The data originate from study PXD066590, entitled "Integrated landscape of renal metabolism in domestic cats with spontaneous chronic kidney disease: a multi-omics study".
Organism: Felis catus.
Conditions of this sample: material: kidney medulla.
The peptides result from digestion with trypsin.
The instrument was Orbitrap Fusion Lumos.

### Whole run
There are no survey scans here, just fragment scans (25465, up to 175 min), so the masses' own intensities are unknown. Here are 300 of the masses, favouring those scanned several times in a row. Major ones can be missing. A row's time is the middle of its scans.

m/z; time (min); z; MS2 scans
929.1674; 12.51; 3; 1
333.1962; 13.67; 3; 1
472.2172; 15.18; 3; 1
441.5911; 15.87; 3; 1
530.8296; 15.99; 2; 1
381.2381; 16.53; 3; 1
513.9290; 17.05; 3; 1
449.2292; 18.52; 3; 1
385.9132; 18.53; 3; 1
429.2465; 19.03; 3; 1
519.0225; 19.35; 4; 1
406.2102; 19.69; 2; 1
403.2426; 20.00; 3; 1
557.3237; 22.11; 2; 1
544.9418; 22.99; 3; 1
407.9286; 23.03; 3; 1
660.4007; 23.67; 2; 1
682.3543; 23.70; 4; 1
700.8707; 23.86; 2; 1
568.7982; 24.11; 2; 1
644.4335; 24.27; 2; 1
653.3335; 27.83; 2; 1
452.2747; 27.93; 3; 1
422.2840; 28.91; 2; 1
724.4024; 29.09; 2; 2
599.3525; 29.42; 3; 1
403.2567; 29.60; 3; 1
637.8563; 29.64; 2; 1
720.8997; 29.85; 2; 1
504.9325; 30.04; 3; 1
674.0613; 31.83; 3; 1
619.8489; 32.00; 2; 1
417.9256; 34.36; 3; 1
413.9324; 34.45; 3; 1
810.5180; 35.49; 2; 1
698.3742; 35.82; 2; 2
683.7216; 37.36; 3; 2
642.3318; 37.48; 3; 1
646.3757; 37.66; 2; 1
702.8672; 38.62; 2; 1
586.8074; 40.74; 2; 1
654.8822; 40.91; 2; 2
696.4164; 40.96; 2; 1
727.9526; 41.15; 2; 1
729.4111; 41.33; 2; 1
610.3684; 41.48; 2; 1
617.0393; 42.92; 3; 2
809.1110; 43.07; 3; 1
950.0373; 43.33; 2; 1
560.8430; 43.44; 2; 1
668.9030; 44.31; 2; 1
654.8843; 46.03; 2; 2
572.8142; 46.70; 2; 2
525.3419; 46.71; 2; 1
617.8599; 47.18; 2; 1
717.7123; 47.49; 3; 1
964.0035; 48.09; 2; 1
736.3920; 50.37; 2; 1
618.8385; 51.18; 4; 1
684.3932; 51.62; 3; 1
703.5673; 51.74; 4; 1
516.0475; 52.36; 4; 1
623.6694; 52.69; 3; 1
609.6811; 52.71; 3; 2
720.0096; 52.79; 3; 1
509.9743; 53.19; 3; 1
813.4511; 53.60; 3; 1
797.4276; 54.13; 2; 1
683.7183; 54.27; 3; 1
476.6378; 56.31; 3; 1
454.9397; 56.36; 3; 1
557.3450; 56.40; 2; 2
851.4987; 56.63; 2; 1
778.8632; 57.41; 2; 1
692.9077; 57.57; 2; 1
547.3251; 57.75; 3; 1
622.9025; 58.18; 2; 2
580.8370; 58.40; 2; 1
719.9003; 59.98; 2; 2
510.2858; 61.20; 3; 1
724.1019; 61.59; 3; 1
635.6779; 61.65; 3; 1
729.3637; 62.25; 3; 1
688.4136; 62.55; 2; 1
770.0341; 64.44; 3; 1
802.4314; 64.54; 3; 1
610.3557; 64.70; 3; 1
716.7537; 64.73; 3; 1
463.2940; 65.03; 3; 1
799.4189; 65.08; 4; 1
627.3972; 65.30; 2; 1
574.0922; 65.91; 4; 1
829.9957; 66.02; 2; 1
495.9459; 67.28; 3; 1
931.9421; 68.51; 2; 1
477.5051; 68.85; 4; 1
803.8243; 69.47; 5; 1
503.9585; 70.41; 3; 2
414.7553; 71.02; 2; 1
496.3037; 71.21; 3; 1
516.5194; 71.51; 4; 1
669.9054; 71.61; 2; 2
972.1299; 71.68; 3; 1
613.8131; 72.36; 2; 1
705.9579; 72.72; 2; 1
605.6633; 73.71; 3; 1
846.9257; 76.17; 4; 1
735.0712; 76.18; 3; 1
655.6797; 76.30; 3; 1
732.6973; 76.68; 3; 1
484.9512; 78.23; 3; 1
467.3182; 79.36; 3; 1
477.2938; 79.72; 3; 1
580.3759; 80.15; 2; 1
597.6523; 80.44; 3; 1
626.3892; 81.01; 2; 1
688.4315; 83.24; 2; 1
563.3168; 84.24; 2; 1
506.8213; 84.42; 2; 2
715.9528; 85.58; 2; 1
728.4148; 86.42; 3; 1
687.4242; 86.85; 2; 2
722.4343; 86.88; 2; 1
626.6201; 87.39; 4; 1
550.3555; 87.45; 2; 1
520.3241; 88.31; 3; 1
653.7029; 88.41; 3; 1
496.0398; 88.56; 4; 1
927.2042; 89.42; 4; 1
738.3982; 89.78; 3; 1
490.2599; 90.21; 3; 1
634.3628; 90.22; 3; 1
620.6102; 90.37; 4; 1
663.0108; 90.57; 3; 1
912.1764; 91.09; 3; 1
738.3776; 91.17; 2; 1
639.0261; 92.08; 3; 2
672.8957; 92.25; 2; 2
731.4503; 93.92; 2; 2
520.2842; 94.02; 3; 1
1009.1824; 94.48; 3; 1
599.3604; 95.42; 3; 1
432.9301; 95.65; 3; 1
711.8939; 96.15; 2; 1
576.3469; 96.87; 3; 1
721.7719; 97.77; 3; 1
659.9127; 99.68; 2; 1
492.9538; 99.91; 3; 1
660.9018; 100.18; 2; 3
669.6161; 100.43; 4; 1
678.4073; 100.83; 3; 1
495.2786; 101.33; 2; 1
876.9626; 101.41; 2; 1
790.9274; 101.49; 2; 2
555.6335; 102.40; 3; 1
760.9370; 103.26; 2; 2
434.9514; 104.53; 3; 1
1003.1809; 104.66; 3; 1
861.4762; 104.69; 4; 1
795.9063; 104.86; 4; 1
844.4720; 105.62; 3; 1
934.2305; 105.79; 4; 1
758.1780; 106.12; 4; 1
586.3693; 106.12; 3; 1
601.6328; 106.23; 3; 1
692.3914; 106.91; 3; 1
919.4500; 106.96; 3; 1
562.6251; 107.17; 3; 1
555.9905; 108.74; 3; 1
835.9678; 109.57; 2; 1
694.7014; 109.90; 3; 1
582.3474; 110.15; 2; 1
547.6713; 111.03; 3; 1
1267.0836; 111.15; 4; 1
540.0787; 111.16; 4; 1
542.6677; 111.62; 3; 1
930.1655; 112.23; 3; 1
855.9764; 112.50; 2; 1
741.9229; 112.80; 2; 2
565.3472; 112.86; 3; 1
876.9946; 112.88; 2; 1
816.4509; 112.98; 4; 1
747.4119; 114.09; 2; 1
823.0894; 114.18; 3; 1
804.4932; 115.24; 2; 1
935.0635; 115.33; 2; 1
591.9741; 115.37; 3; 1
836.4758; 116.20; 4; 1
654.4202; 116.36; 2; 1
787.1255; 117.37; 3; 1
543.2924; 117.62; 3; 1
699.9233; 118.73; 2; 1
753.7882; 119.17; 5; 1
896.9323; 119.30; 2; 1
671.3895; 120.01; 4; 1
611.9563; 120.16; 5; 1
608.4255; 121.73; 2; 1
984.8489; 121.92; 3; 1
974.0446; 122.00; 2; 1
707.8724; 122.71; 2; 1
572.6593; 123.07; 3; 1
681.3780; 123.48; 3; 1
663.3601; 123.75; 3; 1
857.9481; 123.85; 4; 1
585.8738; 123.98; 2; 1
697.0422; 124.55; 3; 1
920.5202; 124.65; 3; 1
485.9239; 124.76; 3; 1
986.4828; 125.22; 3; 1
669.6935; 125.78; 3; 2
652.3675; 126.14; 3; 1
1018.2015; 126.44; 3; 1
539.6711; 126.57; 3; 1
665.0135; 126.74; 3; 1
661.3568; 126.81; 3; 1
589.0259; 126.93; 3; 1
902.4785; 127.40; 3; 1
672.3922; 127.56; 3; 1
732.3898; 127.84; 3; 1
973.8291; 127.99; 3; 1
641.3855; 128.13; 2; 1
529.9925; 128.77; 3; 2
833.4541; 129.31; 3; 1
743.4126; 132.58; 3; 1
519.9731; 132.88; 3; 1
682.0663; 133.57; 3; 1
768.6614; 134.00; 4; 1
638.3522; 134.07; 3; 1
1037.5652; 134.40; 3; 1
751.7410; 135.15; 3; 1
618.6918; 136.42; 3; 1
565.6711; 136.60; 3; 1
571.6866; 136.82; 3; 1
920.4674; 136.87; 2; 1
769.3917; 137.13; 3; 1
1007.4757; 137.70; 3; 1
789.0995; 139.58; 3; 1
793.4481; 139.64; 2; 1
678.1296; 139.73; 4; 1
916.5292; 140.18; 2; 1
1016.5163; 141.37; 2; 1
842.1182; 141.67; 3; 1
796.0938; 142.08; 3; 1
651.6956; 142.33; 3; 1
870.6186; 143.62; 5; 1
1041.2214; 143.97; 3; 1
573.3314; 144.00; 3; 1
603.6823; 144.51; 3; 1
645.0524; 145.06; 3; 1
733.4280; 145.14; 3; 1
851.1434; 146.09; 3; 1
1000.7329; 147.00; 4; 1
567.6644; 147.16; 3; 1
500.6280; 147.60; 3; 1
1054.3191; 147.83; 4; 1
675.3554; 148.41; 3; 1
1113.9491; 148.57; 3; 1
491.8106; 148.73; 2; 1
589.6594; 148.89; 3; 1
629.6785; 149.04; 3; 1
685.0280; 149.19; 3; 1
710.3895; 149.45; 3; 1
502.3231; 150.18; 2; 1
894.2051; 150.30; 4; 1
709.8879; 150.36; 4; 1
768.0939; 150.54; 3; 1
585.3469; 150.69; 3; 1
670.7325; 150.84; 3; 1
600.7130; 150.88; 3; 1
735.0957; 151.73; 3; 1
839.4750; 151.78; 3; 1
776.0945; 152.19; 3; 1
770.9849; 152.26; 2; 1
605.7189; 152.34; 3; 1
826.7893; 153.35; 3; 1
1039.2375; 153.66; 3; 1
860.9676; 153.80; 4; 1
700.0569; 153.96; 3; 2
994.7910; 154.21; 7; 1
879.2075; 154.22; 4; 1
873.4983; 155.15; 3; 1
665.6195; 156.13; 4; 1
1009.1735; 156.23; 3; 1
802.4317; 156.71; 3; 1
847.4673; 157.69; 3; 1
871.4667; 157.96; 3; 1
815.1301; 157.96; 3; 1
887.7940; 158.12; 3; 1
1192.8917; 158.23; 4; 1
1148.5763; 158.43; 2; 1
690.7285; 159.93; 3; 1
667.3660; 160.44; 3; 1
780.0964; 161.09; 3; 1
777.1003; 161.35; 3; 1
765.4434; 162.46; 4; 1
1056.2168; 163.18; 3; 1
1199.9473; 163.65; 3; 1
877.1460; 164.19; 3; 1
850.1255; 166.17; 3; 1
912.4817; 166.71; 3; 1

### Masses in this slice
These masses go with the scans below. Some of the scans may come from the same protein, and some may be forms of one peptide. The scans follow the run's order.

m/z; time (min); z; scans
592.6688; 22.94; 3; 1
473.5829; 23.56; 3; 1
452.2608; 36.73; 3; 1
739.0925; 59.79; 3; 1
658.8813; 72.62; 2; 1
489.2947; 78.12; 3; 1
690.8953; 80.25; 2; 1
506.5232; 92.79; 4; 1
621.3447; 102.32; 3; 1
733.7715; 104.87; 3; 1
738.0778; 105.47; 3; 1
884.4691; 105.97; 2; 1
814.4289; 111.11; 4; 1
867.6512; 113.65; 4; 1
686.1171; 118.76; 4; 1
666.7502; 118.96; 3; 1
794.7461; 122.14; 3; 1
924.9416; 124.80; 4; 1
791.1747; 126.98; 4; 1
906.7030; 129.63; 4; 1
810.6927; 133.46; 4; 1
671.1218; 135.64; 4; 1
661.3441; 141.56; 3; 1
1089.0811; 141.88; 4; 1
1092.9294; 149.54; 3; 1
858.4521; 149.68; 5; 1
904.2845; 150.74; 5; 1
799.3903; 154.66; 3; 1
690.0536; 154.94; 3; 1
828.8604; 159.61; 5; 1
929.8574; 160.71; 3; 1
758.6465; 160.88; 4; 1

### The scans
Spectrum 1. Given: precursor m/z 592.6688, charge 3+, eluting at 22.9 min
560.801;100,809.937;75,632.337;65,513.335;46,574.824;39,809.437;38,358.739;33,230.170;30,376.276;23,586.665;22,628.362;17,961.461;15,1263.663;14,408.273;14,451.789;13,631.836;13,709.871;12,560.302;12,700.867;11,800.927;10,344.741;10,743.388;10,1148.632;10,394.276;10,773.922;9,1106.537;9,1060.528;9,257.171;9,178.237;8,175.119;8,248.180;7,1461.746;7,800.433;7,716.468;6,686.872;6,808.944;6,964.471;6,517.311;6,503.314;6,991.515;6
Suggested sequence: (+229.16)-K(+229.16)EVSMDDHK(+229.16), probability 98%
Peak assignments: b7^2+ = 632.337 | y2 = 513.335 | b6^2+ = 574.824 | b2^2+ = 358.739 | cleaved tag = 230.170 | y1 = 376.276 | prec-H2O^3+ = 586.665 | y3 = 628.362 | y6 = 961.461 | b7 = 1263.663 | b3^2+ = 408.273 | b4^2+ = 451.789 | b8^2+ = 700.867 | y4 = 743.388 | b6 = 1148.632 | y7 = 1060.528 | y2^2+ = 257.171 | b2 = 716.468 | b5^2+ = 517.311

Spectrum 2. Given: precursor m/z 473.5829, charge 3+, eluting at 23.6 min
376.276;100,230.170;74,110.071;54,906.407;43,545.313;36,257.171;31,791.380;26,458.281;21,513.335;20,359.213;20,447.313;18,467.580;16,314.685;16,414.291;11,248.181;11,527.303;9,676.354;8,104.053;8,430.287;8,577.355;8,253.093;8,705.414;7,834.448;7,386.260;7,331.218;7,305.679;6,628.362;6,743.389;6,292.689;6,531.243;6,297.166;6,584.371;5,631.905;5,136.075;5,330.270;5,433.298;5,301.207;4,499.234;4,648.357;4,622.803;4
Relative to scan 1, the neutral mass is about 357.26 Da lighter. Shared peaks include scan 1's y1, y2, y2^2+, y3 and y4. Shifted by that mass: scan 1's b2 to 359.213 (b1 here), b6 to 791.380 (b5 here), b7 to 906.407 (b6 here).
Suggested sequence: (+229.16)-EVSMDDHK(+229.16), probability 99%
Peak assignments: y1 = 376.276 | cleaved tag = 230.170 | Imm-H = 110.071 | b6 = 906.407 | b3 = 545.313 | y2^2+ = 257.171 | b5 = 791.380 | b2 = 458.281 | y2 = 513.335 | b1 = 359.213 | prec-H2O^3+ = 467.580 | y3^2+ = 314.685 | b3-H2O = 527.303 | b4 = 676.354 | Imm-M = 104.053 | a2 = 430.287 | int(DH) = 253.093 | a1 = 331.218 | y3-H2O^2+ = 305.679 | y3 = 628.362 | y4 = 743.389 | a4 = 648.357

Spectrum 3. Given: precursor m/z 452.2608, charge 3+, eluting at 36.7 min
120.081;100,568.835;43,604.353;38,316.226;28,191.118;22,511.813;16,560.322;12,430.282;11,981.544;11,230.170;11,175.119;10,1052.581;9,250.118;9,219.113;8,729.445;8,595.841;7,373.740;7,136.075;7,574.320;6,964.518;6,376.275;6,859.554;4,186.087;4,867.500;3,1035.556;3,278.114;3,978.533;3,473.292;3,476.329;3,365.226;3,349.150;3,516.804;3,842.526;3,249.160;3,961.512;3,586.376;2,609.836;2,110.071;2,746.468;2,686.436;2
Suggested sequence: FANYIDK(+229.16)VR, probability 99%
Peak assignments: Imm-F = 120.081 | y7^2+ = 568.835 | y8^2+ = 604.353 | y3^2+ = 316.226 | a2 = 191.118 | y6^2+ = 511.813 | y7-NH3^2+ = 560.322 | y5^2+ = 430.282 | cleaved tag = 230.170 | y1 = 175.119 | int(NY-CO) = 250.118 | b2 = 219.113 | y4-NH3 = 729.445 | y8-NH3^2+ = 595.841 | y4^2+ = 373.740 | Imm-Y = 136.075 | y5 = 859.554 | int(AN) = 186.087 | int(NY) = 278.114 | int(DK(+229.16)) = 473.292 | y4-NH3^2+ = 365.226 | int(ANY) = 349.150 | y5-NH3 = 842.526 | int(IDK(+229.16)) = 586.376 | y4 = 746.468

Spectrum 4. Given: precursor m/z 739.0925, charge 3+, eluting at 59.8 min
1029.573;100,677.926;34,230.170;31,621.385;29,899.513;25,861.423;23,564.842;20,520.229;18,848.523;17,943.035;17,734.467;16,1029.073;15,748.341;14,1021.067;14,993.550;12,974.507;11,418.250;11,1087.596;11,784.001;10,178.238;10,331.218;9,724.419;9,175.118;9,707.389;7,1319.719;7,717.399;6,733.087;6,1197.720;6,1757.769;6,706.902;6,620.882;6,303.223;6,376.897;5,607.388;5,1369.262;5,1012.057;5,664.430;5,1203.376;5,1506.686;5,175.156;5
Suggested sequence: (+229.16)-TSPQQK(+229.16)LIIVEGC(+57.02)QR, probability 99%
Peak assignments: b8^2+ = 677.926 | cleaved tag = 230.170 | b7^2+ = 621.385 | y13^2+ = 899.513 | y7 = 861.423 | b6^2+ = 564.842 | y4 = 520.229 | b11^2+ = 848.523 | y14^2+ = 943.035 | b9^2+ = 734.467 | y6 = 748.341 | y8 = 974.507 | b2 = 418.250 | y9 = 1087.596 | b10^2+ = 784.001 | b1 = 331.218 | y1 = 175.118 | prec-H2O^3+ = 733.087 | a1 = 303.223

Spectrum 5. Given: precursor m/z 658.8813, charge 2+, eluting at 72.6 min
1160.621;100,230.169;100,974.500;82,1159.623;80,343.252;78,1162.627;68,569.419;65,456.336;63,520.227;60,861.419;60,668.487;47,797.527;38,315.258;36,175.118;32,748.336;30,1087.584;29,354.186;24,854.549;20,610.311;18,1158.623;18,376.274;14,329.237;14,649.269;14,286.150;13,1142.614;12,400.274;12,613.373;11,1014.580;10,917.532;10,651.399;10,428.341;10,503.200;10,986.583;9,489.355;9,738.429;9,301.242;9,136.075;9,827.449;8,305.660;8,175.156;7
Compared with scan 4, this peptide measures about 898.51 Da lighter. Shared peaks include that scan's y1, y4, y6, y7 and y8.
Suggested sequence: (+229.16)-LIIVEGC(+57.02)QR, probability 99%
Peak assignments: cleaved tag = 230.169 | y8 = 974.500 | b1 = 343.252 | b3 = 569.419 | b2 = 456.336 | y4 = 520.227 | y7 = 861.419 | b4 = 668.487 | b5 = 797.527 | a1 = 315.258 | y1 = 175.118 | y6 = 748.336 | b6 = 854.549 | y5 = 649.269 | y2-NH3 = 286.150 | b7 = 1014.580 | a2 = 428.341 | y4-NH3 = 503.200 | a7 = 986.583

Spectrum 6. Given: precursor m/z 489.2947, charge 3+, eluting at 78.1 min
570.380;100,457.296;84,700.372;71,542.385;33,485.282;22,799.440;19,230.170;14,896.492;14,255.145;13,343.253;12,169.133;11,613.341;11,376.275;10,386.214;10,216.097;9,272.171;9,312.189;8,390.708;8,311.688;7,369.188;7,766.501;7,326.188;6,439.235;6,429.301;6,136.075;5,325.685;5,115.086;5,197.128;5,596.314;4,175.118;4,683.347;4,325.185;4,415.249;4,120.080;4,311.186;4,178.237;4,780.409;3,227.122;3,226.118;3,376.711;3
Suggested sequence: (+229.16)-LNIPVSQVNPR, probability 99%
Peak assignments: b3 = 570.380 | b2 = 457.296 | y6 = 700.372 | a3 = 542.385 | y4 = 485.282 | y7 = 799.440 | cleaved tag = 230.170 | y8 = 896.492 | y2-NH3 = 255.145 | b1 = 343.253 | int(PV-CO) = 169.133 | y5 = 613.341 | y3 = 386.214 | int(SQ) = 216.097 | y2 = 272.171 | y3-NH3 = 369.188 | b5 = 766.501 | a2 = 429.301 | int(PV) = 197.128 | y5-NH3 = 596.314 | y1 = 175.118 | y6-NH3 = 683.347 | int(NIP) = 325.185

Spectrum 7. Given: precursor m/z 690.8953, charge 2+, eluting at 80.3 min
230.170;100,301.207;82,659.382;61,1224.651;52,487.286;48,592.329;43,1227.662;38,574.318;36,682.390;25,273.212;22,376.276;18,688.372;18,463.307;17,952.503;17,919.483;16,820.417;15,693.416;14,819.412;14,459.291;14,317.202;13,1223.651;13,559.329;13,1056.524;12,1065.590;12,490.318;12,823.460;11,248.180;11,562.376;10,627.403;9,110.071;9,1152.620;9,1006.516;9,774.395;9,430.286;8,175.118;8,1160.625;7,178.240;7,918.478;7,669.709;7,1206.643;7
Suggested sequence: (+229.16)-SLEEMVSK(+229.16), probability 99%
Peak assignments: cleaved tag = 230.170 | y1 = 376.276 | b4 = 688.372 | y2 = 463.307 | b5 isotope = 820.417 | y4 = 693.416 | b5 = 819.412 | b1 = 317.202 | b3 = 559.329 | y3 = 562.376 | b2 = 430.286 | b6 = 918.478

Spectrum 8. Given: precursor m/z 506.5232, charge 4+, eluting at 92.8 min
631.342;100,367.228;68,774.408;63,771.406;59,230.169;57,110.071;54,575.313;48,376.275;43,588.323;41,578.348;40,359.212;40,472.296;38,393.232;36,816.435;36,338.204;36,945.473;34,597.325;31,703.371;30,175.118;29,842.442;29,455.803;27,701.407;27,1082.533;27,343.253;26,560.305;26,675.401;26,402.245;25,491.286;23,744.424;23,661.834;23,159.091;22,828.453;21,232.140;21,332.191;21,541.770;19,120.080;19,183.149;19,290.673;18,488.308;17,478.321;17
Suggested sequence: (+229.16)-HVNTFIHEDIWNIR, probability 99%
Peak assignments: b1 = 367.228 | cleaved tag = 230.169 | Imm-H = 110.071 | y4 = 588.323 | y6 = 816.435 | y7 = 945.473 | y1 = 175.118 | y5 = 701.407 | y8 = 1082.533 | y3 = 402.245 | b9^2+ = 661.834 | Imm-W = 159.091 | b5 = 828.453 | b4-H2O^2+ = 332.191 | y8^2+ = 541.770 | Imm-F = 120.080 | b3^2+ = 290.673

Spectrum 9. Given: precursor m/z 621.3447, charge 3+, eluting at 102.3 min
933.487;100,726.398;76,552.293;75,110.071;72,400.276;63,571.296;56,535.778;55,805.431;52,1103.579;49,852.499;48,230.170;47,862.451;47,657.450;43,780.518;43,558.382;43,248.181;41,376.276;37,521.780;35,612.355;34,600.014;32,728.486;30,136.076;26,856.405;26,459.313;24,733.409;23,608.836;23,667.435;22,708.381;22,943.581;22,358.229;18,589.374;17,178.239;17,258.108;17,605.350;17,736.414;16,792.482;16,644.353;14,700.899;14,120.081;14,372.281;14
Suggested sequence: (+229.16)-DLFQEAHAVVM(+15.99)K(+229.16), probability 99%
Peak assignments: b6 = 933.487 | Imm-H = 110.071 | b8^2+ = 571.296 | b7^2+ = 535.778 | cleaved tag = 230.170 | b5 = 862.451 | y4-CH4SO = 657.450 | y3-CH4SO = 558.382 | y1 = 376.276 | prec-CH4SO^3+ = 600.014 | y5-CH4SO = 728.486 | y2-CH4SO = 459.313 | b4 = 733.409 | b3 = 605.350 | y5 = 792.482 | Imm-F = 120.081

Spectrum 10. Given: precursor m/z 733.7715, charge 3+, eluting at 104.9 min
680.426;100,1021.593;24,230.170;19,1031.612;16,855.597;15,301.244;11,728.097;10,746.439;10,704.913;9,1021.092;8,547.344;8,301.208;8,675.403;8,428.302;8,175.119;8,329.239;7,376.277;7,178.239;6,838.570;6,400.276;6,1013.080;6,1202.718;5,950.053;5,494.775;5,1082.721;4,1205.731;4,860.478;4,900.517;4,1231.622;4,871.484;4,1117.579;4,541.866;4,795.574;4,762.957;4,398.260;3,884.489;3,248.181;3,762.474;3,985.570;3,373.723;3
Suggested sequence: (+229.16)-AVFQANQENLPILK(+229.16)R, probability 99%
Peak assignments: cleaved tag = 230.170 | y5 = 855.597 | prec-NH3^3+ = 728.097 | b5 = 746.439 | b3 = 547.344 | b1 = 301.208 | b4 = 675.403 | y5^2+ = 428.302 | y1 = 175.119 | y5-NH3 = 838.570 | b2 = 400.276 | y14^2+ = 950.053 | y7 = 1082.721 | b6 = 860.478 | y13^2+ = 900.517 | b9 = 1231.622 | b8 = 1117.579 | y7^2+ = 541.866 | y11^2+ = 762.957

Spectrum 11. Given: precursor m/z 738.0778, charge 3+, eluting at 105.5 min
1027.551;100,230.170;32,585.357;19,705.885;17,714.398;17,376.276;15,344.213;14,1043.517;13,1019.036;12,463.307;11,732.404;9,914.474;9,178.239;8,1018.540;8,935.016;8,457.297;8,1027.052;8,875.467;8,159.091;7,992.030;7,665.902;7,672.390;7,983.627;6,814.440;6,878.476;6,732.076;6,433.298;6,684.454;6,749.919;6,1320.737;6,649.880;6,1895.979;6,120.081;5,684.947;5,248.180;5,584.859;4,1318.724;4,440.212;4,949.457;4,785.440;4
Suggested sequence: (+229.16)-NLQEAEEWYK(+229.16)SK(+229.16), probability 99%
Peak assignments: cleaved tag = 230.170 | b3 = 585.357 | y7-NH3^2+ = 705.885 | b4 = 714.398 | y1 = 376.276 | b1 = 344.213 | b7 = 1043.517 | y2 = 463.307 | prec-NH3^3+ = 732.404 | b6 = 914.474 | y11^2+ = 935.016 | b2 = 457.297 | b10^2+ = 875.467 | Imm-W = 159.091 | y4 = 983.627 | y9^2+ = 814.440 | y10^2+ = 878.476 | prec-H2O^3+ = 732.076 | y8^2+ = 749.919 | y6^2+ = 649.880 | b5 = 785.440

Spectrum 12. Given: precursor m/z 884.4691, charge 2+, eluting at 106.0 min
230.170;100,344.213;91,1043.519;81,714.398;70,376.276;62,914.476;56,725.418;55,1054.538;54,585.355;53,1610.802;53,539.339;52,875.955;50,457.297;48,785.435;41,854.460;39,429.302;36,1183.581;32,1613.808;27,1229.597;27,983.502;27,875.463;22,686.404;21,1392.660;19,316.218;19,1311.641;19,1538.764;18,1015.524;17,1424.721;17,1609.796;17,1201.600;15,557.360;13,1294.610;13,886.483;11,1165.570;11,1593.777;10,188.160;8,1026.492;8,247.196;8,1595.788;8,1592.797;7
Relative to scan 11, this peptide measures about 444.29 Da lighter. Shared peaks include that scan's b1, b2, b3, b4, b5, b6, b7 and y1. Moved by the same mass: that scan's y4 to 539.339 (y2 here).
Suggested sequence: (+229.16)-NLQEAEEWYK(+229.16), probability 99%
Peak assignments: cleaved tag = 230.170 | b1 = 344.213 | b7 = 1043.519 | b4 = 714.398 | y1 = 376.276 | b6 = 914.476 | y3 = 725.418 | y6 = 1054.538 | b3 = 585.355 | y2 = 539.339 | prec-NH3^2+ = 875.955 | b2 = 457.297 | b5 = 785.435 | y4 = 854.460 | a2 = 429.302 | y7 = 1183.581 | b8 = 1229.597 | y5 = 983.502 | prec-H2O^2+ = 875.463 | a4 = 686.404 | b9 = 1392.660 | a1 = 316.218 | y8 = 1311.641 | a7 = 1015.524 | y9 = 1424.721 | a8 = 1201.600 | a3 = 557.360 | y8-NH3 = 1294.610 | a6 = 886.483 | y7-H2O = 1165.570 | b7-NH3 = 1026.492

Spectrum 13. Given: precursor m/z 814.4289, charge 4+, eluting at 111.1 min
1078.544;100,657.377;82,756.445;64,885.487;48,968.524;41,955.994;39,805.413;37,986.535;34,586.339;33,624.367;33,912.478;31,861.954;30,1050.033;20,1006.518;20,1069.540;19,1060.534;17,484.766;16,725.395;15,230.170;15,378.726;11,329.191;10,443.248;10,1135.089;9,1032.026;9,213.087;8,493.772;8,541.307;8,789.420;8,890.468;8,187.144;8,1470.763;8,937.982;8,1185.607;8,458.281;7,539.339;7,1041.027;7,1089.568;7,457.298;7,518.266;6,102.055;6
Suggested sequence: (+229.16)-NLEAVETLGSTSTIC(+57.02)SDK(+229.16)TGTLTQNR, probability 99%
Peak assignments: y18^2+ = 1078.544 | b4 = 657.377 | b5 = 756.445 | b6 = 885.487 | b7-H2O = 968.524 | y15^2+ = 955.994 | y12^2+ = 805.413 | b7 = 986.535 | b3 = 586.339 | y9^2+ = 624.367 | y14^2+ = 912.478 | y13^2+ = 861.954 | y17^2+ = 1050.033 | y16^2+ = 1006.518 | y18-H2O^2+ = 1069.540 | y11^2+ = 725.395 | cleaved tag = 230.170 | int(VETL) = 443.248 | y19^2+ = 1135.089 | y7 = 789.420 | y8 = 890.468 | y20^2+ = 1185.607 | y17-H2O^2+ = 1041.027 | b2 = 457.298 | y4 = 518.266 | Imm-E = 102.055

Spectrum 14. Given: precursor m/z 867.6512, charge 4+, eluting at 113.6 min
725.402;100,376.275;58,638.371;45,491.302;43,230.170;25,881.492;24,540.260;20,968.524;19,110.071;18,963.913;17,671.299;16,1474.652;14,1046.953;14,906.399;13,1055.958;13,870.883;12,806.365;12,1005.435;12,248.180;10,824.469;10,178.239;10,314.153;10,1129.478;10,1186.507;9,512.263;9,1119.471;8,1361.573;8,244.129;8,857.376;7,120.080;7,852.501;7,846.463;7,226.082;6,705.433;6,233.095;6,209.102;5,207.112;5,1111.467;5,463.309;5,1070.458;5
Suggested sequence: MTVAHMWFDNQIHEADTTENQSGVSFDK(+229.16), probability 99%
Peak assignments: y4 = 725.402 | y1 = 376.275 | y3 = 638.371 | y2 = 491.302 | cleaved tag = 230.170 | y6 = 881.492 | b5 = 540.260 | y7 = 968.524 | Imm-H = 110.071 | b16^2+ = 963.913 | b6 = 671.299 | b12 = 1474.652 | b15^2+ = 906.399 | b18-H2O^2+ = 1055.958 | b14^2+ = 870.883 | b13^2+ = 806.365 | b17-H2O^2+ = 1005.435 | y5 = 824.469 | b3-H2O = 314.153 | b19^2+ = 1129.478 | b20^2+ = 1186.507 | a5 = 512.263 | b9 = 1119.471 | b11 = 1361.573 | int(SGV) = 244.129 | b7 = 857.376 | Imm-F = 120.080 | b2 = 233.095 | int(AH) = 209.102

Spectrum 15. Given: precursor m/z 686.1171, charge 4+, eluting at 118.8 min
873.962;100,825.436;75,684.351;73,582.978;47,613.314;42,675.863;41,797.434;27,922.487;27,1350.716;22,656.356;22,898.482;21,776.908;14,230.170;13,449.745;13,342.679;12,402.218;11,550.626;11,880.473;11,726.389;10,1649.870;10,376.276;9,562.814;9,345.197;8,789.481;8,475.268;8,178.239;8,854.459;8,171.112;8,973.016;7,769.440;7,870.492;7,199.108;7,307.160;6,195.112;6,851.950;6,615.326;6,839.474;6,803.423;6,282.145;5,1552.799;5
Suggested sequence: (+229.16)-DGPNALTPPPTTPEWVK(+229.16)FC(+57.02)R, probability 99%
Peak assignments: y12^2+ = 873.962 | y11^2+ = 825.436 | b5 = 684.351 | y12^3+ = 582.978 | b4 = 613.314 | y8^2+ = 675.863 | b6 = 797.434 | y13^2+ = 922.487 | y8 = 1350.716 | a5 = 656.356 | b7 = 898.482 | y10^2+ = 776.908 | cleaved tag = 230.170 | b2 = 402.218 | y11^3+ = 550.626 | b7-H2O = 880.473 | y9^2+ = 726.389 | y11 = 1649.870 | y6^2+ = 562.814 | b1 = 345.197 | int(TP-CO) = 171.112 | y14^2+ = 973.016 | a6 = 769.440 | a7 = 870.492 | int(TP) = 199.108 | int(PP) = 195.112 | y13^3+ = 615.326 | y4 = 839.474

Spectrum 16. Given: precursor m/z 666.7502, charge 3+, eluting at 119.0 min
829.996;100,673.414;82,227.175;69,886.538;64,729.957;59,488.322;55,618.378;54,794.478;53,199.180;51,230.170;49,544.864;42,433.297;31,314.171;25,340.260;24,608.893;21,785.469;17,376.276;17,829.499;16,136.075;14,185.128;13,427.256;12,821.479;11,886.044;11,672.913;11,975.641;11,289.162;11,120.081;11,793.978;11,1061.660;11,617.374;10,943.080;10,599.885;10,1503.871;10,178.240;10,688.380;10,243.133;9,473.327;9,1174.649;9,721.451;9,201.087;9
Suggested sequence: ILLAELEQLK(+229.16)GQGK(+229.16), probability 99%
Peak assignments: y11^2+ = 829.996 | y8^2+ = 673.414 | b2 = 227.175 | y12^2+ = 886.538 | y9^2+ = 729.957 | y5^2+ = 488.322 | y4 = 618.378 | y10^2+ = 794.478 | a2 = 199.180 | cleaved tag = 230.170 | y6^2+ = 544.864 | y2 = 433.297 | int(LAE) = 314.171 | b3 = 340.260 | y7^2+ = 608.893 | y10-H2O^2+ = 785.469 | y1 = 376.276 | int(LA) = 185.128 | int(LLAE) = 427.256 | y11-NH3^2+ = 821.479 | y5 = 975.641 | y13^2+ = 943.080 | int(EL) = 243.133 | int(AE) = 201.087

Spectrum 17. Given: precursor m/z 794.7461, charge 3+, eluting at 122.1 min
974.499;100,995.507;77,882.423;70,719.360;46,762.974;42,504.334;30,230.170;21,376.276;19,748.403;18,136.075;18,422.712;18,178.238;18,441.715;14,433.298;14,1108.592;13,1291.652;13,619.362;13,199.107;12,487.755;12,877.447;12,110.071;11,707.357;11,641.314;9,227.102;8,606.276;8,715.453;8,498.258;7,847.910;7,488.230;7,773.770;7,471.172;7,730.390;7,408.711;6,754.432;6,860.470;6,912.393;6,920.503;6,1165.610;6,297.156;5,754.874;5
Suggested sequence: (+229.16)-EC(+57.02)SIYLIGGSVPEEDAGK(+229.16), probability 99%
Peak assignments: y7 = 974.499 | b6 = 995.507 | b5 = 882.423 | b4 = 719.360 | y3 = 504.334 | cleaved tag = 230.170 | y1 = 376.276 | y5 = 748.403 | Imm-Y = 136.075 | y2 = 433.298 | b7 = 1108.592 | b10-H2O = 1291.652 | y4 = 619.362 | int(PE-CO) = 199.107 | y7^2+ = 487.755 | y6 = 877.447 | int(PE) = 227.102 | b3 = 606.276 | int(PEED) = 471.172 | y5-H2O = 730.390 | b8 = 1165.610

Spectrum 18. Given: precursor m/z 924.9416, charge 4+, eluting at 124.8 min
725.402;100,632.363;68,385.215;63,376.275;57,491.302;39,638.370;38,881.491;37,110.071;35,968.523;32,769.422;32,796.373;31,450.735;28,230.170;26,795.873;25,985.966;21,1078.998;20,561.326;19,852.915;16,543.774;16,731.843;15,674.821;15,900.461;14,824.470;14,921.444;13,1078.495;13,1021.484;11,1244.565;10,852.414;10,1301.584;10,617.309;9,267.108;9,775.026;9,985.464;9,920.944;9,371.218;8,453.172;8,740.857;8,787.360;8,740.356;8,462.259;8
Relative to scan 14, this peptide measures about 229.16 Da heavier. The peaks in common include scan 14's y1, y2, y3, y4, y5, y6 and y7. Moved by the same mass, divided by the ion's charge: scan 14's b2 to 462.259, b5 to 769.422, b6 to 900.461, b13^2+ to 920.944, b14^2+ to 985.464.
Suggested sequence: (+229.16)-MTVAHMWFDNQIHEADTTENQSGVSFDK(+229.16), probability 99%
Peak assignments: y4 = 725.402 | b4 = 632.363 | b5^2+ = 385.215 | y1 = 376.275 | y2 = 491.302 | y3 = 638.370 | y6 = 881.491 | Imm-H = 110.071 | y7 = 968.523 | b5 = 769.422 | b11^2+ isotope = 796.373 | b6^2+ = 450.735 | cleaved tag = 230.170 | b11^2+ = 795.873 | b16^2+ isotope = 1078.998 | b3 = 561.326 | b12^2+ isotope = 852.915 | b7^2+ = 543.774 | b10^2+ = 731.843 | b9^2+ = 674.821 | b6 = 900.461 | y5 = 824.470 | b13^2+ isotope = 921.444 | b16^2+ = 1078.495 | b12^2+ = 852.414 | b8^2+ = 617.309 | int(HE) = 267.108 | b14^2+ = 985.464 | b13^2+ = 920.944 | int(HEAD) = 453.172 | b11-NH3^2+ = 787.360 | b2 = 462.259

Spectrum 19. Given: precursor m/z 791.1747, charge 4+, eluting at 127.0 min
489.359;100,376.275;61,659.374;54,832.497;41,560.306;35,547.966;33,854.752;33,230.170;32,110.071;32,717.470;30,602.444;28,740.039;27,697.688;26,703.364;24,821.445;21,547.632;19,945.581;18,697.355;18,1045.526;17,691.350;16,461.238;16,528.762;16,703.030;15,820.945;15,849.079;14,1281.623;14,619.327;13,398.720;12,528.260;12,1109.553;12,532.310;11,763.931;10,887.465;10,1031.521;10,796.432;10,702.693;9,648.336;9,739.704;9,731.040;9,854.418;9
Suggested sequence: (+229.16)-AC(+57.02)VVHGSDLK(+229.16)DMTSEQLDDILK(+229.16), probability 99%
Peak assignments: y2 = 489.359 | y1 = 376.275 | b4 = 659.374 | y5 = 832.497 | b3 = 560.306 | b11^3+ isotope = 547.966 | cleaved tag = 230.170 | Imm-H = 110.071 | y4 = 717.470 | y3 = 602.444 | b11^2+ isotope = 821.445 | b11^3+ = 547.632 | y6 = 945.581 | b2 = 461.238 | b8^2+ isotope = 528.762 | b11^2+ = 820.945 | b5^2+ = 398.720 | b8^2+ = 528.260 | a3 = 532.310 | b5 = 796.432 | b16^3+ = 739.704

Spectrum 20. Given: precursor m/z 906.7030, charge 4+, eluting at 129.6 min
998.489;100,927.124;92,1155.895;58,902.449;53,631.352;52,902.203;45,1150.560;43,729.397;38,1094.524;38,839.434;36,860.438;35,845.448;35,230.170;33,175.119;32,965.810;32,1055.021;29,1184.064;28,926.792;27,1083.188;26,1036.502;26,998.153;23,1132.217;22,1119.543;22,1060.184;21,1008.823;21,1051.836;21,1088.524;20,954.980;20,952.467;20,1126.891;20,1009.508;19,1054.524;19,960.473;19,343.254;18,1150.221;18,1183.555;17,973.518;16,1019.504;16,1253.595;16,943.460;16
Suggested sequence: (+229.16)-LQEEMLQREEAESTLQ(+0.98)SFRQDVDNASLAR, probability 40%; or (+229.16)-LQEEMLQREEAESTLQSFRQ(+0.98)DVDNASLAR, probability 35%; or (+229.16)-LQEEMLQREEAESTLQSFRQDVDNASLAR isolated at M+1, probability 10%
Peak assignments, taking the likeliest candidate: b23^3+ = 998.489 | b21^3+ = 927.124 | prec-NH3^4+ = 902.449 | y6 = 631.352 | prec-H2O^4+ = 902.203 | b28^3+ = 1150.560 | b4 = 729.397 | y28^3+ = 1094.524 | b5 = 860.438 | y8 = 845.448 | cleaved tag = 230.170 | y1 = 175.119 | y25^3+ = 965.810 | y19^2+ = 1055.021 | y21^2+ = 1184.064 | b24^3+ = 1036.502 | y20^2+ = 1119.543 | b25^3+ = 1060.184 | y26^3+ = 1008.823 | y27^3+ = 1051.836 | y10 = 1088.524 | y17^2+ = 954.980 | b14^2+ = 952.467 | b27^3+ = 1126.891 | y9 = 960.473 | b1 = 343.254 | b6 = 973.518 | y18^2+ = 1019.504 | y22-NH3^2+ = 1253.595 | y9-NH3 = 943.460

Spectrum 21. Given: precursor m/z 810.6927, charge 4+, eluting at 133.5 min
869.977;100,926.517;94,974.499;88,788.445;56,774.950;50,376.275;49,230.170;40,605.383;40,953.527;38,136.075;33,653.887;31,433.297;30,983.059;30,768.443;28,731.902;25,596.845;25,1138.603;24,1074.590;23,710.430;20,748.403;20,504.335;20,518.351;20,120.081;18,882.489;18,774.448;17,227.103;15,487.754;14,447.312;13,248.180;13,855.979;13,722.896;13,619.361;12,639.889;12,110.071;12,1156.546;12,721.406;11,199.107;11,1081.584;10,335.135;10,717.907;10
Suggested sequence: (+229.16)-LSEVAK(+229.16)EC(+57.02)SIYLIGGSVPEEDAGK(+229.16) isolated at M+1, probability 90%
Peak assignments: b11^2+ = 869.977 | b12^2+ = 926.517 | y7 = 974.499 | b10^2+ = 788.445 | y1 = 376.275 | cleaved tag = 230.170 | Imm-Y = 136.075 | y2 = 433.297 | b13^2+ = 983.059 | b9^2+ = 731.902 | b16-H2O^2+ = 1074.590 | y5 = 748.403 | y3 = 504.335 | int(PE) = 227.103 | y7^2+ = 487.754 | b9-H2O^2+ = 722.896 | y4 = 619.361 | int(PE-CO) = 199.107

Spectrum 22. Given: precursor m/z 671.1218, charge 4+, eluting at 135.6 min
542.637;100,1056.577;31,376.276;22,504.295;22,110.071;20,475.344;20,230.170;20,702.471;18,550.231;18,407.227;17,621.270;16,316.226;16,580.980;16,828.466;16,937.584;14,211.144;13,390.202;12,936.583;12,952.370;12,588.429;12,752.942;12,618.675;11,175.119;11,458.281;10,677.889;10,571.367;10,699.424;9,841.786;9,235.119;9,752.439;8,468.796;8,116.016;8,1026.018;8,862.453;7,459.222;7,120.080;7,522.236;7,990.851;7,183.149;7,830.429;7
Suggested sequence: (+229.16)-VELQELN(+0.98)DRFANYIDK(+229.16)VR, probability 90%; or (+229.16)-VELQELNDRFAN(+0.98)YIDK(+229.16)VR, probability 5%
The fragments leave the site open.
Peak assignments, taking the likeliest candidate: y11^3+ = 542.637 | b7 = 1056.577 | y10^3+ = 504.295 | cleaved tag = 230.170 | y3^2+ = 316.226 | y12^3+ = 580.980 | b5 = 828.466 | y13^3+ = 618.675 | y1 = 175.119 | b2 = 458.281 | y9^2+ = 677.889 | b3 = 571.367 | b4 = 699.424 | b15^2+ = 1026.018 | y12-NH3^2+ = 862.453 | Imm-F = 120.080 | b12^2+ = 830.429

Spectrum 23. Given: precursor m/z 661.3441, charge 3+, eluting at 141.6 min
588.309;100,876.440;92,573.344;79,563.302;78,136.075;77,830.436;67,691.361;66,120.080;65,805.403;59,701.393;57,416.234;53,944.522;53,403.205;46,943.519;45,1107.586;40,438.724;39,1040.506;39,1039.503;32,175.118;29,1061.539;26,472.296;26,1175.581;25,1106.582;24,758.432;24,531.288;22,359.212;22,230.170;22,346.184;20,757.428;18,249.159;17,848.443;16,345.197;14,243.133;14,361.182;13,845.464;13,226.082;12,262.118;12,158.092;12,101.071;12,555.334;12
Suggested sequence: (+229.16)-DAFQNAYLELGGLGER, probability 99%
Peak assignments: y6 = 588.309 | b6 = 876.440 | b3 = 563.302 | Imm-Y = 136.075 | y8 = 830.436 | b4 = 691.361 | Imm-F = 120.080 | b5 = 805.403 | y7 = 701.393 | b2 = 416.234 | y9 isotope = 944.522 | y9 = 943.519 | b7 isotope = 1040.506 | b7 = 1039.503 | y1 = 175.118 | y10 = 1106.582 | y5 = 531.288 | cleaved tag = 230.170 | a6 = 848.443 | b1 = 345.197 | int(LE) = 243.133 | y3 = 361.182 | y1-NH3 = 158.092 | Imm-Q = 101.071

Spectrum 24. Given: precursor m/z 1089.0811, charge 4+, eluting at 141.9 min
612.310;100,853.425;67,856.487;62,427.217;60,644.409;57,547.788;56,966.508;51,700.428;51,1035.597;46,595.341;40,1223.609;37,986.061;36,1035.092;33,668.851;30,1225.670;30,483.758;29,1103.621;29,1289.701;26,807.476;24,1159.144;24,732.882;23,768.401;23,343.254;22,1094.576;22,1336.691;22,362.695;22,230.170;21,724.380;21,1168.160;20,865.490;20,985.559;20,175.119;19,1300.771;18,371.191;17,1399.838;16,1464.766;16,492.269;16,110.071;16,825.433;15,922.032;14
Suggested sequence: (+229.16)-LHDEEIQELQAQIQDQHVQIDVDVSK(+229.16)PDLTAALR, probability 99%
Peak assignments: b8^2+ = 612.310 | b5 = 853.425 | y8 = 856.487 | b5^2+ = 427.217 | y6 = 644.409 | b7^2+ = 547.788 | b6 = 966.508 | y11^2+ = 700.428 | y17^2+ isotope = 1035.597 | b3 = 595.341 | b8 = 1223.609 | y16^2+ isotope = 986.061 | y17^2+ = 1035.092 | b9^2+ = 668.851 | b6^2+ = 483.758 | y18^2+ = 1103.621 | y13^2+ = 807.476 | y19-NH3^2+ = 1159.144 | b10^2+ = 732.882 | b11^2+ = 768.401 | b1 = 343.254 | b7 = 1094.576 | b9 = 1336.691 | b4^2+ = 362.695 | cleaved tag = 230.170 | b4 = 724.380 | y16^2+ = 985.559 | y1 = 175.119 | y10 = 1300.771 | int(EIQ) = 371.191 | y11 = 1399.838 | b10 = 1464.766 | Imm-H = 110.071 | a5 = 825.433

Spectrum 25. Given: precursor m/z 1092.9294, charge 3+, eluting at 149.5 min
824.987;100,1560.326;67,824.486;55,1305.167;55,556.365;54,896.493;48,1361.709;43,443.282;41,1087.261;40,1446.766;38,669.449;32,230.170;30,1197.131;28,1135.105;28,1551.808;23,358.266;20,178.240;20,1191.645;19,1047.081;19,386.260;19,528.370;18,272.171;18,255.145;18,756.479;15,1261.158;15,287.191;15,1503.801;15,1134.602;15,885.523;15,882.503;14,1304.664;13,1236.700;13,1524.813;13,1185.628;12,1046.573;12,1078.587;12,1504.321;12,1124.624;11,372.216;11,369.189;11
Suggested sequence: (+229.16)-GVGIISEGNETVEDIAARLNIPVSQVNPR, probability 99%
Peak assignments: y15^2+ isotope = 824.987 | y15^2+ = 824.486 | b4 = 556.365 | y8 = 896.493 | b3 = 443.282 | prec-NH3^3+ = 1087.261 | b5 = 669.449 | cleaved tag = 230.170 | b20^2+ isotope = 1135.105 | a2 = 358.266 | y19^2+ isotope = 1047.081 | b2 = 386.260 | a4 = 528.370 | y2 = 272.171 | y2-NH3 = 255.145 | b6 = 756.479 | y23^2+ = 1261.158 | b1 = 287.191 | b20^2+ = 1134.602 | b7 = 885.523 | y24^2+ = 1304.664 | y11 = 1236.700 | b10 = 1185.628 | y19^2+ = 1046.573 | y3-NH3 = 369.189

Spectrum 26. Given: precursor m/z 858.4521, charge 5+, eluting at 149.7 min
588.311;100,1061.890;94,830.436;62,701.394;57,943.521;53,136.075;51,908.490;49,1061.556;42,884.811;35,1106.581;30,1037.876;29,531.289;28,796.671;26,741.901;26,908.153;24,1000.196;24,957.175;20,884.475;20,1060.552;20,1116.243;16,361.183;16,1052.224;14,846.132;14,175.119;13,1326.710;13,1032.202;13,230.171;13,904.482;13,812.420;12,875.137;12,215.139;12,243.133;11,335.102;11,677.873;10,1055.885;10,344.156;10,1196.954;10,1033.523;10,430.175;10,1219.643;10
Relative to scan 23, the neutral mass is about 2306.21 Da heavier. The peaks in common include that scan's y1, y3, y5, y6, y7, y8, y9 and y10.
Suggested sequence: C(+57.02)SSILLHGK(+229.16)EQPLDEELK(+229.16)DAFQNAYLELGGLGER, probability 99%
Peak assignments: y6 = 588.311 | b24^3+ isotope = 1061.890 | y8 = 830.436 | y7 = 701.394 | y9 = 943.521 | Imm-Y = 136.075 | b20^3+ isotope = 908.490 | b24^3+ = 1061.556 | b19^3+ isotope = 884.811 | y10 = 1106.581 | b23^3+ = 1037.876 | y5 = 531.289 | b11^2+ = 741.901 | b20^3+ = 908.153 | b21^3+ = 957.175 | b19^3+ = 884.475 | y3 = 361.183 | b18^3+ = 846.132 | y1 = 175.119 | cleaved tag = 230.171 | b14^2+ = 904.482 | y8-H2O = 812.420 | int(EL-CO) = 215.139 | int(EL) = 243.133 | b3 = 335.102 | b10^2+ = 677.873 | y3-NH3 = 344.156 | b16^2+ = 1033.523 | b4-H2O = 430.175

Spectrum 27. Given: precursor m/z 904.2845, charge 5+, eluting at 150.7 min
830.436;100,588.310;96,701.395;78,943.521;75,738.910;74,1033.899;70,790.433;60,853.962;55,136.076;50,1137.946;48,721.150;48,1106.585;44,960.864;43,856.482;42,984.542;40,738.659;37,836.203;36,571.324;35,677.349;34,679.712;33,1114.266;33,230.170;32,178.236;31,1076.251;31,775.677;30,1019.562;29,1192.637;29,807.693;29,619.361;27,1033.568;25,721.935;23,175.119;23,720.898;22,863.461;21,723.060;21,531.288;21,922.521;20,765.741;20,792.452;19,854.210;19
Against scan 26, the neutral mass is about 229.16 Da heavier. Shared peaks include scan 26's y1, y5, y6, y7, y8, y9 and y10. Shifted by that mass, divided by the ion's charge: scan 26's b10^2+ to 792.452, b11^2+ to 856.482, b18^3+ to 922.521, b19^3+ to 960.864, b20^3+ to 984.542.
Suggested sequence: (+229.16)-C(+57.02)SSILLHGK(+229.16)EQPLDEELK(+229.16)DAFQNAYLELGGLGER, probability 99%
Peak assignments: y8 = 830.436 | y6 = 588.310 | y7 = 701.395 | y9 = 943.521 | b21^3+ isotope = 1033.899 | b5 = 790.433 | Imm-Y = 136.076 | b24^3+ = 1137.946 | y10 = 1106.585 | b19^3+ = 960.864 | b11^2+ = 856.482 | b20^3+ = 984.542 | b11^3+ = 571.324 | b4 = 677.349 | b14^3+ = 679.712 | b23^3+ = 1114.266 | cleaved tag = 230.170 | b22^3+ = 1076.251 | b21^3+ = 1033.568 | y1 = 175.119 | y5 = 531.288 | b18^3+ = 922.521 | b16^3+ = 765.741 | b10^2+ = 792.452

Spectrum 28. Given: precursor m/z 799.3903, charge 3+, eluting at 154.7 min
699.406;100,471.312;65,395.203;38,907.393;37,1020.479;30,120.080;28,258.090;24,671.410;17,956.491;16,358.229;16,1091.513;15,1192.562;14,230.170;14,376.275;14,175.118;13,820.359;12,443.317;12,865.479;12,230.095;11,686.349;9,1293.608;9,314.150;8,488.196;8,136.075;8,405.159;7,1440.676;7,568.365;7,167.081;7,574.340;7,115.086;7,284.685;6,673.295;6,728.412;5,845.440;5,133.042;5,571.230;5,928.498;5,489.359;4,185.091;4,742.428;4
Suggested sequence: (+229.16)-AGIPMPC(+57.02)FTTALSFYDGYR, probability 99%
Peak assignments: b5 = 699.406 | b3 = 471.312 | y3 = 395.203 | y7 = 907.393 | y8 = 1020.479 | Imm-F = 120.080 | int(PC(+57.02)) = 258.090 | a5 = 671.410 | b7 = 956.491 | b2 = 358.229 | y9 = 1091.513 | y10 = 1192.562 | cleaved tag = 230.170 | y1 = 175.118 | y6 = 820.359 | a3 = 443.317 | int(PC(+57.02)-CO) = 230.095 | y11 = 1293.608 | Imm-Y = 136.075 | int(PC(+57.02)F) = 405.159 | y12 = 1440.676 | b4 = 568.365 | y5 = 673.295 | Imm-C(cam) = 133.042 | a7 = 928.498

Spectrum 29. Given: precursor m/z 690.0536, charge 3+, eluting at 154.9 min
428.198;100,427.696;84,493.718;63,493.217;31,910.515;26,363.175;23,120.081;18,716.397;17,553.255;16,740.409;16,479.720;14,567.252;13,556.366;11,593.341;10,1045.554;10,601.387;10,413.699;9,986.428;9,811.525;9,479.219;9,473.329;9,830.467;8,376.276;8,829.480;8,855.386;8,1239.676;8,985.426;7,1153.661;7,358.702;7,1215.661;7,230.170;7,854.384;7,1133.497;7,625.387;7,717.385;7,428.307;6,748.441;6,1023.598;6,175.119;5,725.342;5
Suggested sequence: (+229.16)-VVQC(+57.02)ISELGIFGVYVR, probability 99%
Peak assignments: y8 = 910.515 | Imm-F = 120.081 | b4 = 716.397 | y6 = 740.409 | b3 = 556.366 | y5 = 593.341 | b7 = 1045.554 | b5 = 829.480 | y11 = 1239.676 | b9 = 1215.661 | cleaved tag = 230.170 | b2 = 428.307 | y9 = 1023.598 | y1 = 175.119

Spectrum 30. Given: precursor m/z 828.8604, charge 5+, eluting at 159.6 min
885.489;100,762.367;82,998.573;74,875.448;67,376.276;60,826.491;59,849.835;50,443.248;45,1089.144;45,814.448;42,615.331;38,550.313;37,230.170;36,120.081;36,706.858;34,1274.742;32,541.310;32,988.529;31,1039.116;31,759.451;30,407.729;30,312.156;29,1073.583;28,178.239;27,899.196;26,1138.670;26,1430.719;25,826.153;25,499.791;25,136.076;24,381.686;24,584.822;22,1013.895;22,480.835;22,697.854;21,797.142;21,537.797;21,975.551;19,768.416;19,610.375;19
Suggested sequence: (+229.16)-QAADM(+15.99)ILLDDNFASIVTGVEEGRLIFDNLK(+229.16)K(+229.16) isolated at M+1, probability 90%
Peak assignments: b5 = 762.367 | b6 = 875.448 | y1 = 376.276 | y18^3+ isotope = 826.491 | y19^3+ = 849.835 | y15^2+ = 1089.144 | b4 = 615.331 | cleaved tag = 230.170 | Imm-F = 120.081 | b7 = 988.529 | y16^3+ = 759.451 | y16^2+ = 1138.670 | y18^3+ = 826.153 | y4^2+ = 480.835 | y17^3+ = 797.142

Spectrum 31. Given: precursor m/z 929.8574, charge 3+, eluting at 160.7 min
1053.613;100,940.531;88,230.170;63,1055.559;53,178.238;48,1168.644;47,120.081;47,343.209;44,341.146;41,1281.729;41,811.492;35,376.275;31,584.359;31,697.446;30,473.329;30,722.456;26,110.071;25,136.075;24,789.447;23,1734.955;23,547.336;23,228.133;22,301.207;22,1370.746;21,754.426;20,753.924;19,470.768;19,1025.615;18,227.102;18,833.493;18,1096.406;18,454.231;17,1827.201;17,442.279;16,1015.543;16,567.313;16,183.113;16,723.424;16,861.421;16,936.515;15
Suggested sequence: (+229.16)-APVSINELPENILLEVFTHVPAR, probability 99%
Peak assignments: b8 = 1053.613 | b7 = 940.531 | cleaved tag = 230.170 | y9 = 1055.559 | y10 = 1168.644 | Imm-F = 120.081 | y3 = 343.209 | int(PEN) = 341.146 | y11 = 1281.729 | b6 = 811.492 | b4 = 584.359 | b5 = 697.446 | Imm-H = 110.071 | y15 = 1734.955 | int(IN) = 228.133 | b1 = 301.207 | a8 = 1025.615 | int(PE) = 227.102 | int(NELP) = 454.231 | y4 = 442.279 | int(PENIL) = 567.313

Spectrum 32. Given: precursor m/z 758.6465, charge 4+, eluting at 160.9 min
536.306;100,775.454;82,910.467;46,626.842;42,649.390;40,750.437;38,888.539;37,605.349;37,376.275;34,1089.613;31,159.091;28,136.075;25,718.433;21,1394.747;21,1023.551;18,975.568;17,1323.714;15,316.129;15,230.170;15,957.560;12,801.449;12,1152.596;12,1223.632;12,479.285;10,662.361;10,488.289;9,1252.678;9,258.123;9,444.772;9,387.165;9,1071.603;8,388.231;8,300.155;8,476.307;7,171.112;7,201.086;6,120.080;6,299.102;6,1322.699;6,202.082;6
Suggested sequence: (+229.16)-FVELGLSNYAAWEVAEIC(+57.02)TLC(+57.02)K(+229.16), probability 99%
Peak assignments: y2 = 536.306 | b5 = 775.454 | y5 = 910.467 | y3 = 649.390 | y4 = 750.437 | b6 = 888.539 | b3 = 605.349 | y1 = 376.275 | b8 = 1089.613 | Imm-W = 159.091 | Imm-Y = 136.075 | b4 = 718.433 | b11 = 1394.747 | y6 = 1023.551 | b7 = 975.568 | b10 = 1323.714 | int(WE) = 316.129 | cleaved tag = 230.170 | b7-H2O = 957.560 | y7 = 1152.596 | y8 = 1223.632 | b9 = 1252.678 | int(AW) = 258.123 | int(AWE) = 387.165 | b8-H2O = 1071.603 | int(ELG) = 300.155 | b2 = 476.307 | int(LG) = 171.112 | int(AE) = 201.086 | Imm-F = 120.080 | y9 = 1322.699 | int(SN) = 202.082

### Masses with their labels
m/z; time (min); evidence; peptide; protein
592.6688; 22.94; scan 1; (+229.16)-K(+229.16)EVSMDDHK(+229.16); ATP1A1
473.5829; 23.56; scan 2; (+229.16)-EVSMDDHK(+229.16); ATP1A1
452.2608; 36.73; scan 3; FANYIDK(+229.16)VR; VIM
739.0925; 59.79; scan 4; (+229.16)-TSPQQK(+229.16)LIIVEGC(+57.02)QR; ATP1A1
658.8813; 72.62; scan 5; (+229.16)-LIIVEGC(+57.02)QR; ATP1A1
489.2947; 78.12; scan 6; (+229.16)-LNIPVSQVNPR; ATP1A1
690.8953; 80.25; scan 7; (+229.16)-SLEEMVSK(+229.16); PGD
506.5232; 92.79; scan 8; (+229.16)-HVNTFIHEDIWNIR; RNASE4
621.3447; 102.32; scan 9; (+229.16)-DLFQEAHAVVM(+15.99)K(+229.16); glutathione transferase (A0ABI7ZEY2)
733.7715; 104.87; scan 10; (+229.16)-AVFQANQENLPILK(+229.16)R; ATP1A1
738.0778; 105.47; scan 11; (+229.16)-NLQEAEEWYK(+229.16)SK(+229.16); VIM
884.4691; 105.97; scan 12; (+229.16)-NLQEAEEWYK(+229.16); VIM
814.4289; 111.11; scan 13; (+229.16)-NLEAVETLGSTSTIC(+57.02)SDK(+229.16)TGTLTQNR; ATP1A1
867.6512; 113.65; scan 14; MTVAHMWFDNQIHEADTTENQSGVSFDK(+229.16); ATP1A1
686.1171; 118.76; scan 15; (+229.16)-DGPNALTPPPTTPEWVK(+229.16)FC(+57.02)R; ATP1A1
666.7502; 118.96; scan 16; ILLAELEQLK(+229.16)GQGK(+229.16); VIM
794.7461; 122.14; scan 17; (+229.16)-EC(+57.02)SIYLIGGSVPEEDAGK(+229.16); NIT2
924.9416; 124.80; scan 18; (+229.16)-MTVAHMWFDNQIHEADTTENQSGVSFDK(+229.16); ATP1A1
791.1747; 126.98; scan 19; (+229.16)-AC(+57.02)VVHGSDLK(+229.16)DMTSEQLDDILK(+229.16); ATP1A1
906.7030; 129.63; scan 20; (+229.16)-LQEEMLQREEAESTLQ(+0.98)SFRQDVDNASLAR (modification uncertain); VIM
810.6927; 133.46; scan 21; (+229.16)-LSEVAK(+229.16)EC(+57.02)SIYLIGGSVPEEDAGK(+229.16) isolated at M+1; NIT2
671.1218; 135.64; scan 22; (+229.16)-VELQELN(+0.98)DRFANYIDK(+229.16)VR (site uncertain); VIM
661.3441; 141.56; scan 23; (+229.16)-DAFQNAYLELGGLGER; ATP1A1
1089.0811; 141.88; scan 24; (+229.16)-LHDEEIQELQAQIQDQHVQIDVDVSK(+229.16)PDLTAALR; VIM
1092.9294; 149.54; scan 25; (+229.16)-GVGIISEGNETVEDIAARLNIPVSQVNPR; ATP1A1
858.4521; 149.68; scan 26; C(+57.02)SSILLHGK(+229.16)EQPLDEELK(+229.16)DAFQNAYLELGGLGER; ATP1A1
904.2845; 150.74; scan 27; (+229.16)-C(+57.02)SSILLHGK(+229.16)EQPLDEELK(+229.16)DAFQNAYLELGGLGER; ATP1A1
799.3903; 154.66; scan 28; (+229.16)-AGIPMPC(+57.02)FTTALSFYDGYR; PGD
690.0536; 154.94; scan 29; (+229.16)-VVQC(+57.02)ISELGIFGVYVR; GSS
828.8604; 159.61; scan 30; (+229.16)-QAADM(+15.99)ILLDDNFASIVTGVEEGRLIFDNLK(+229.16)K(+229.16) isolated at M+1; ATP1A1
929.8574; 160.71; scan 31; (+229.16)-APVSINELPENILLEVFTHVPAR; FBXO6
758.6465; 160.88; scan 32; (+229.16)-FVELGLSNYAAWEVAEIC(+57.02)TLC(+57.02)K(+229.16); NADP-dependent oxidoreductase domain-containing protein (A0ABI7ZPU9)

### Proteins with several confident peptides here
- Scans 1, 2, 4, 5, 6, 10, 13, 14, 15, 18, 19, 23, 25, 26, 27 and 30: 14 peptides of Sodium/potassium-transporting ATPase subunit alpha (ATP1A1, A0ABI8A2Q4). These scans cover residues 67-75, 105-124, 390-443, 461-475, 548-581, 660-688, 692-713, 723-737 and 774-804 of its 1075 residues.
- Scans 3, 11, 12, 16, 20, 22 and 24: 7 peptides of Vimentin (VIM, A0ABI7YXG4). These scans cover residues 105-122, 130-143, 189-217, 237-270 and 283-294 of its 466 residues.
- Scans 7 and 28: 2 peptides of 6-phosphogluconate dehydrogenase, decarboxylating (PGD, A0ABI8A0Y7). These scans cover residues 57-64 and 416-434 of its 483 residues.
- Scans 17 and 21: 2 peptides of Omega-amidase NIT2 (NIT2, A0ABI7X8I0). These scans cover residues 67-90 of its 274 residues.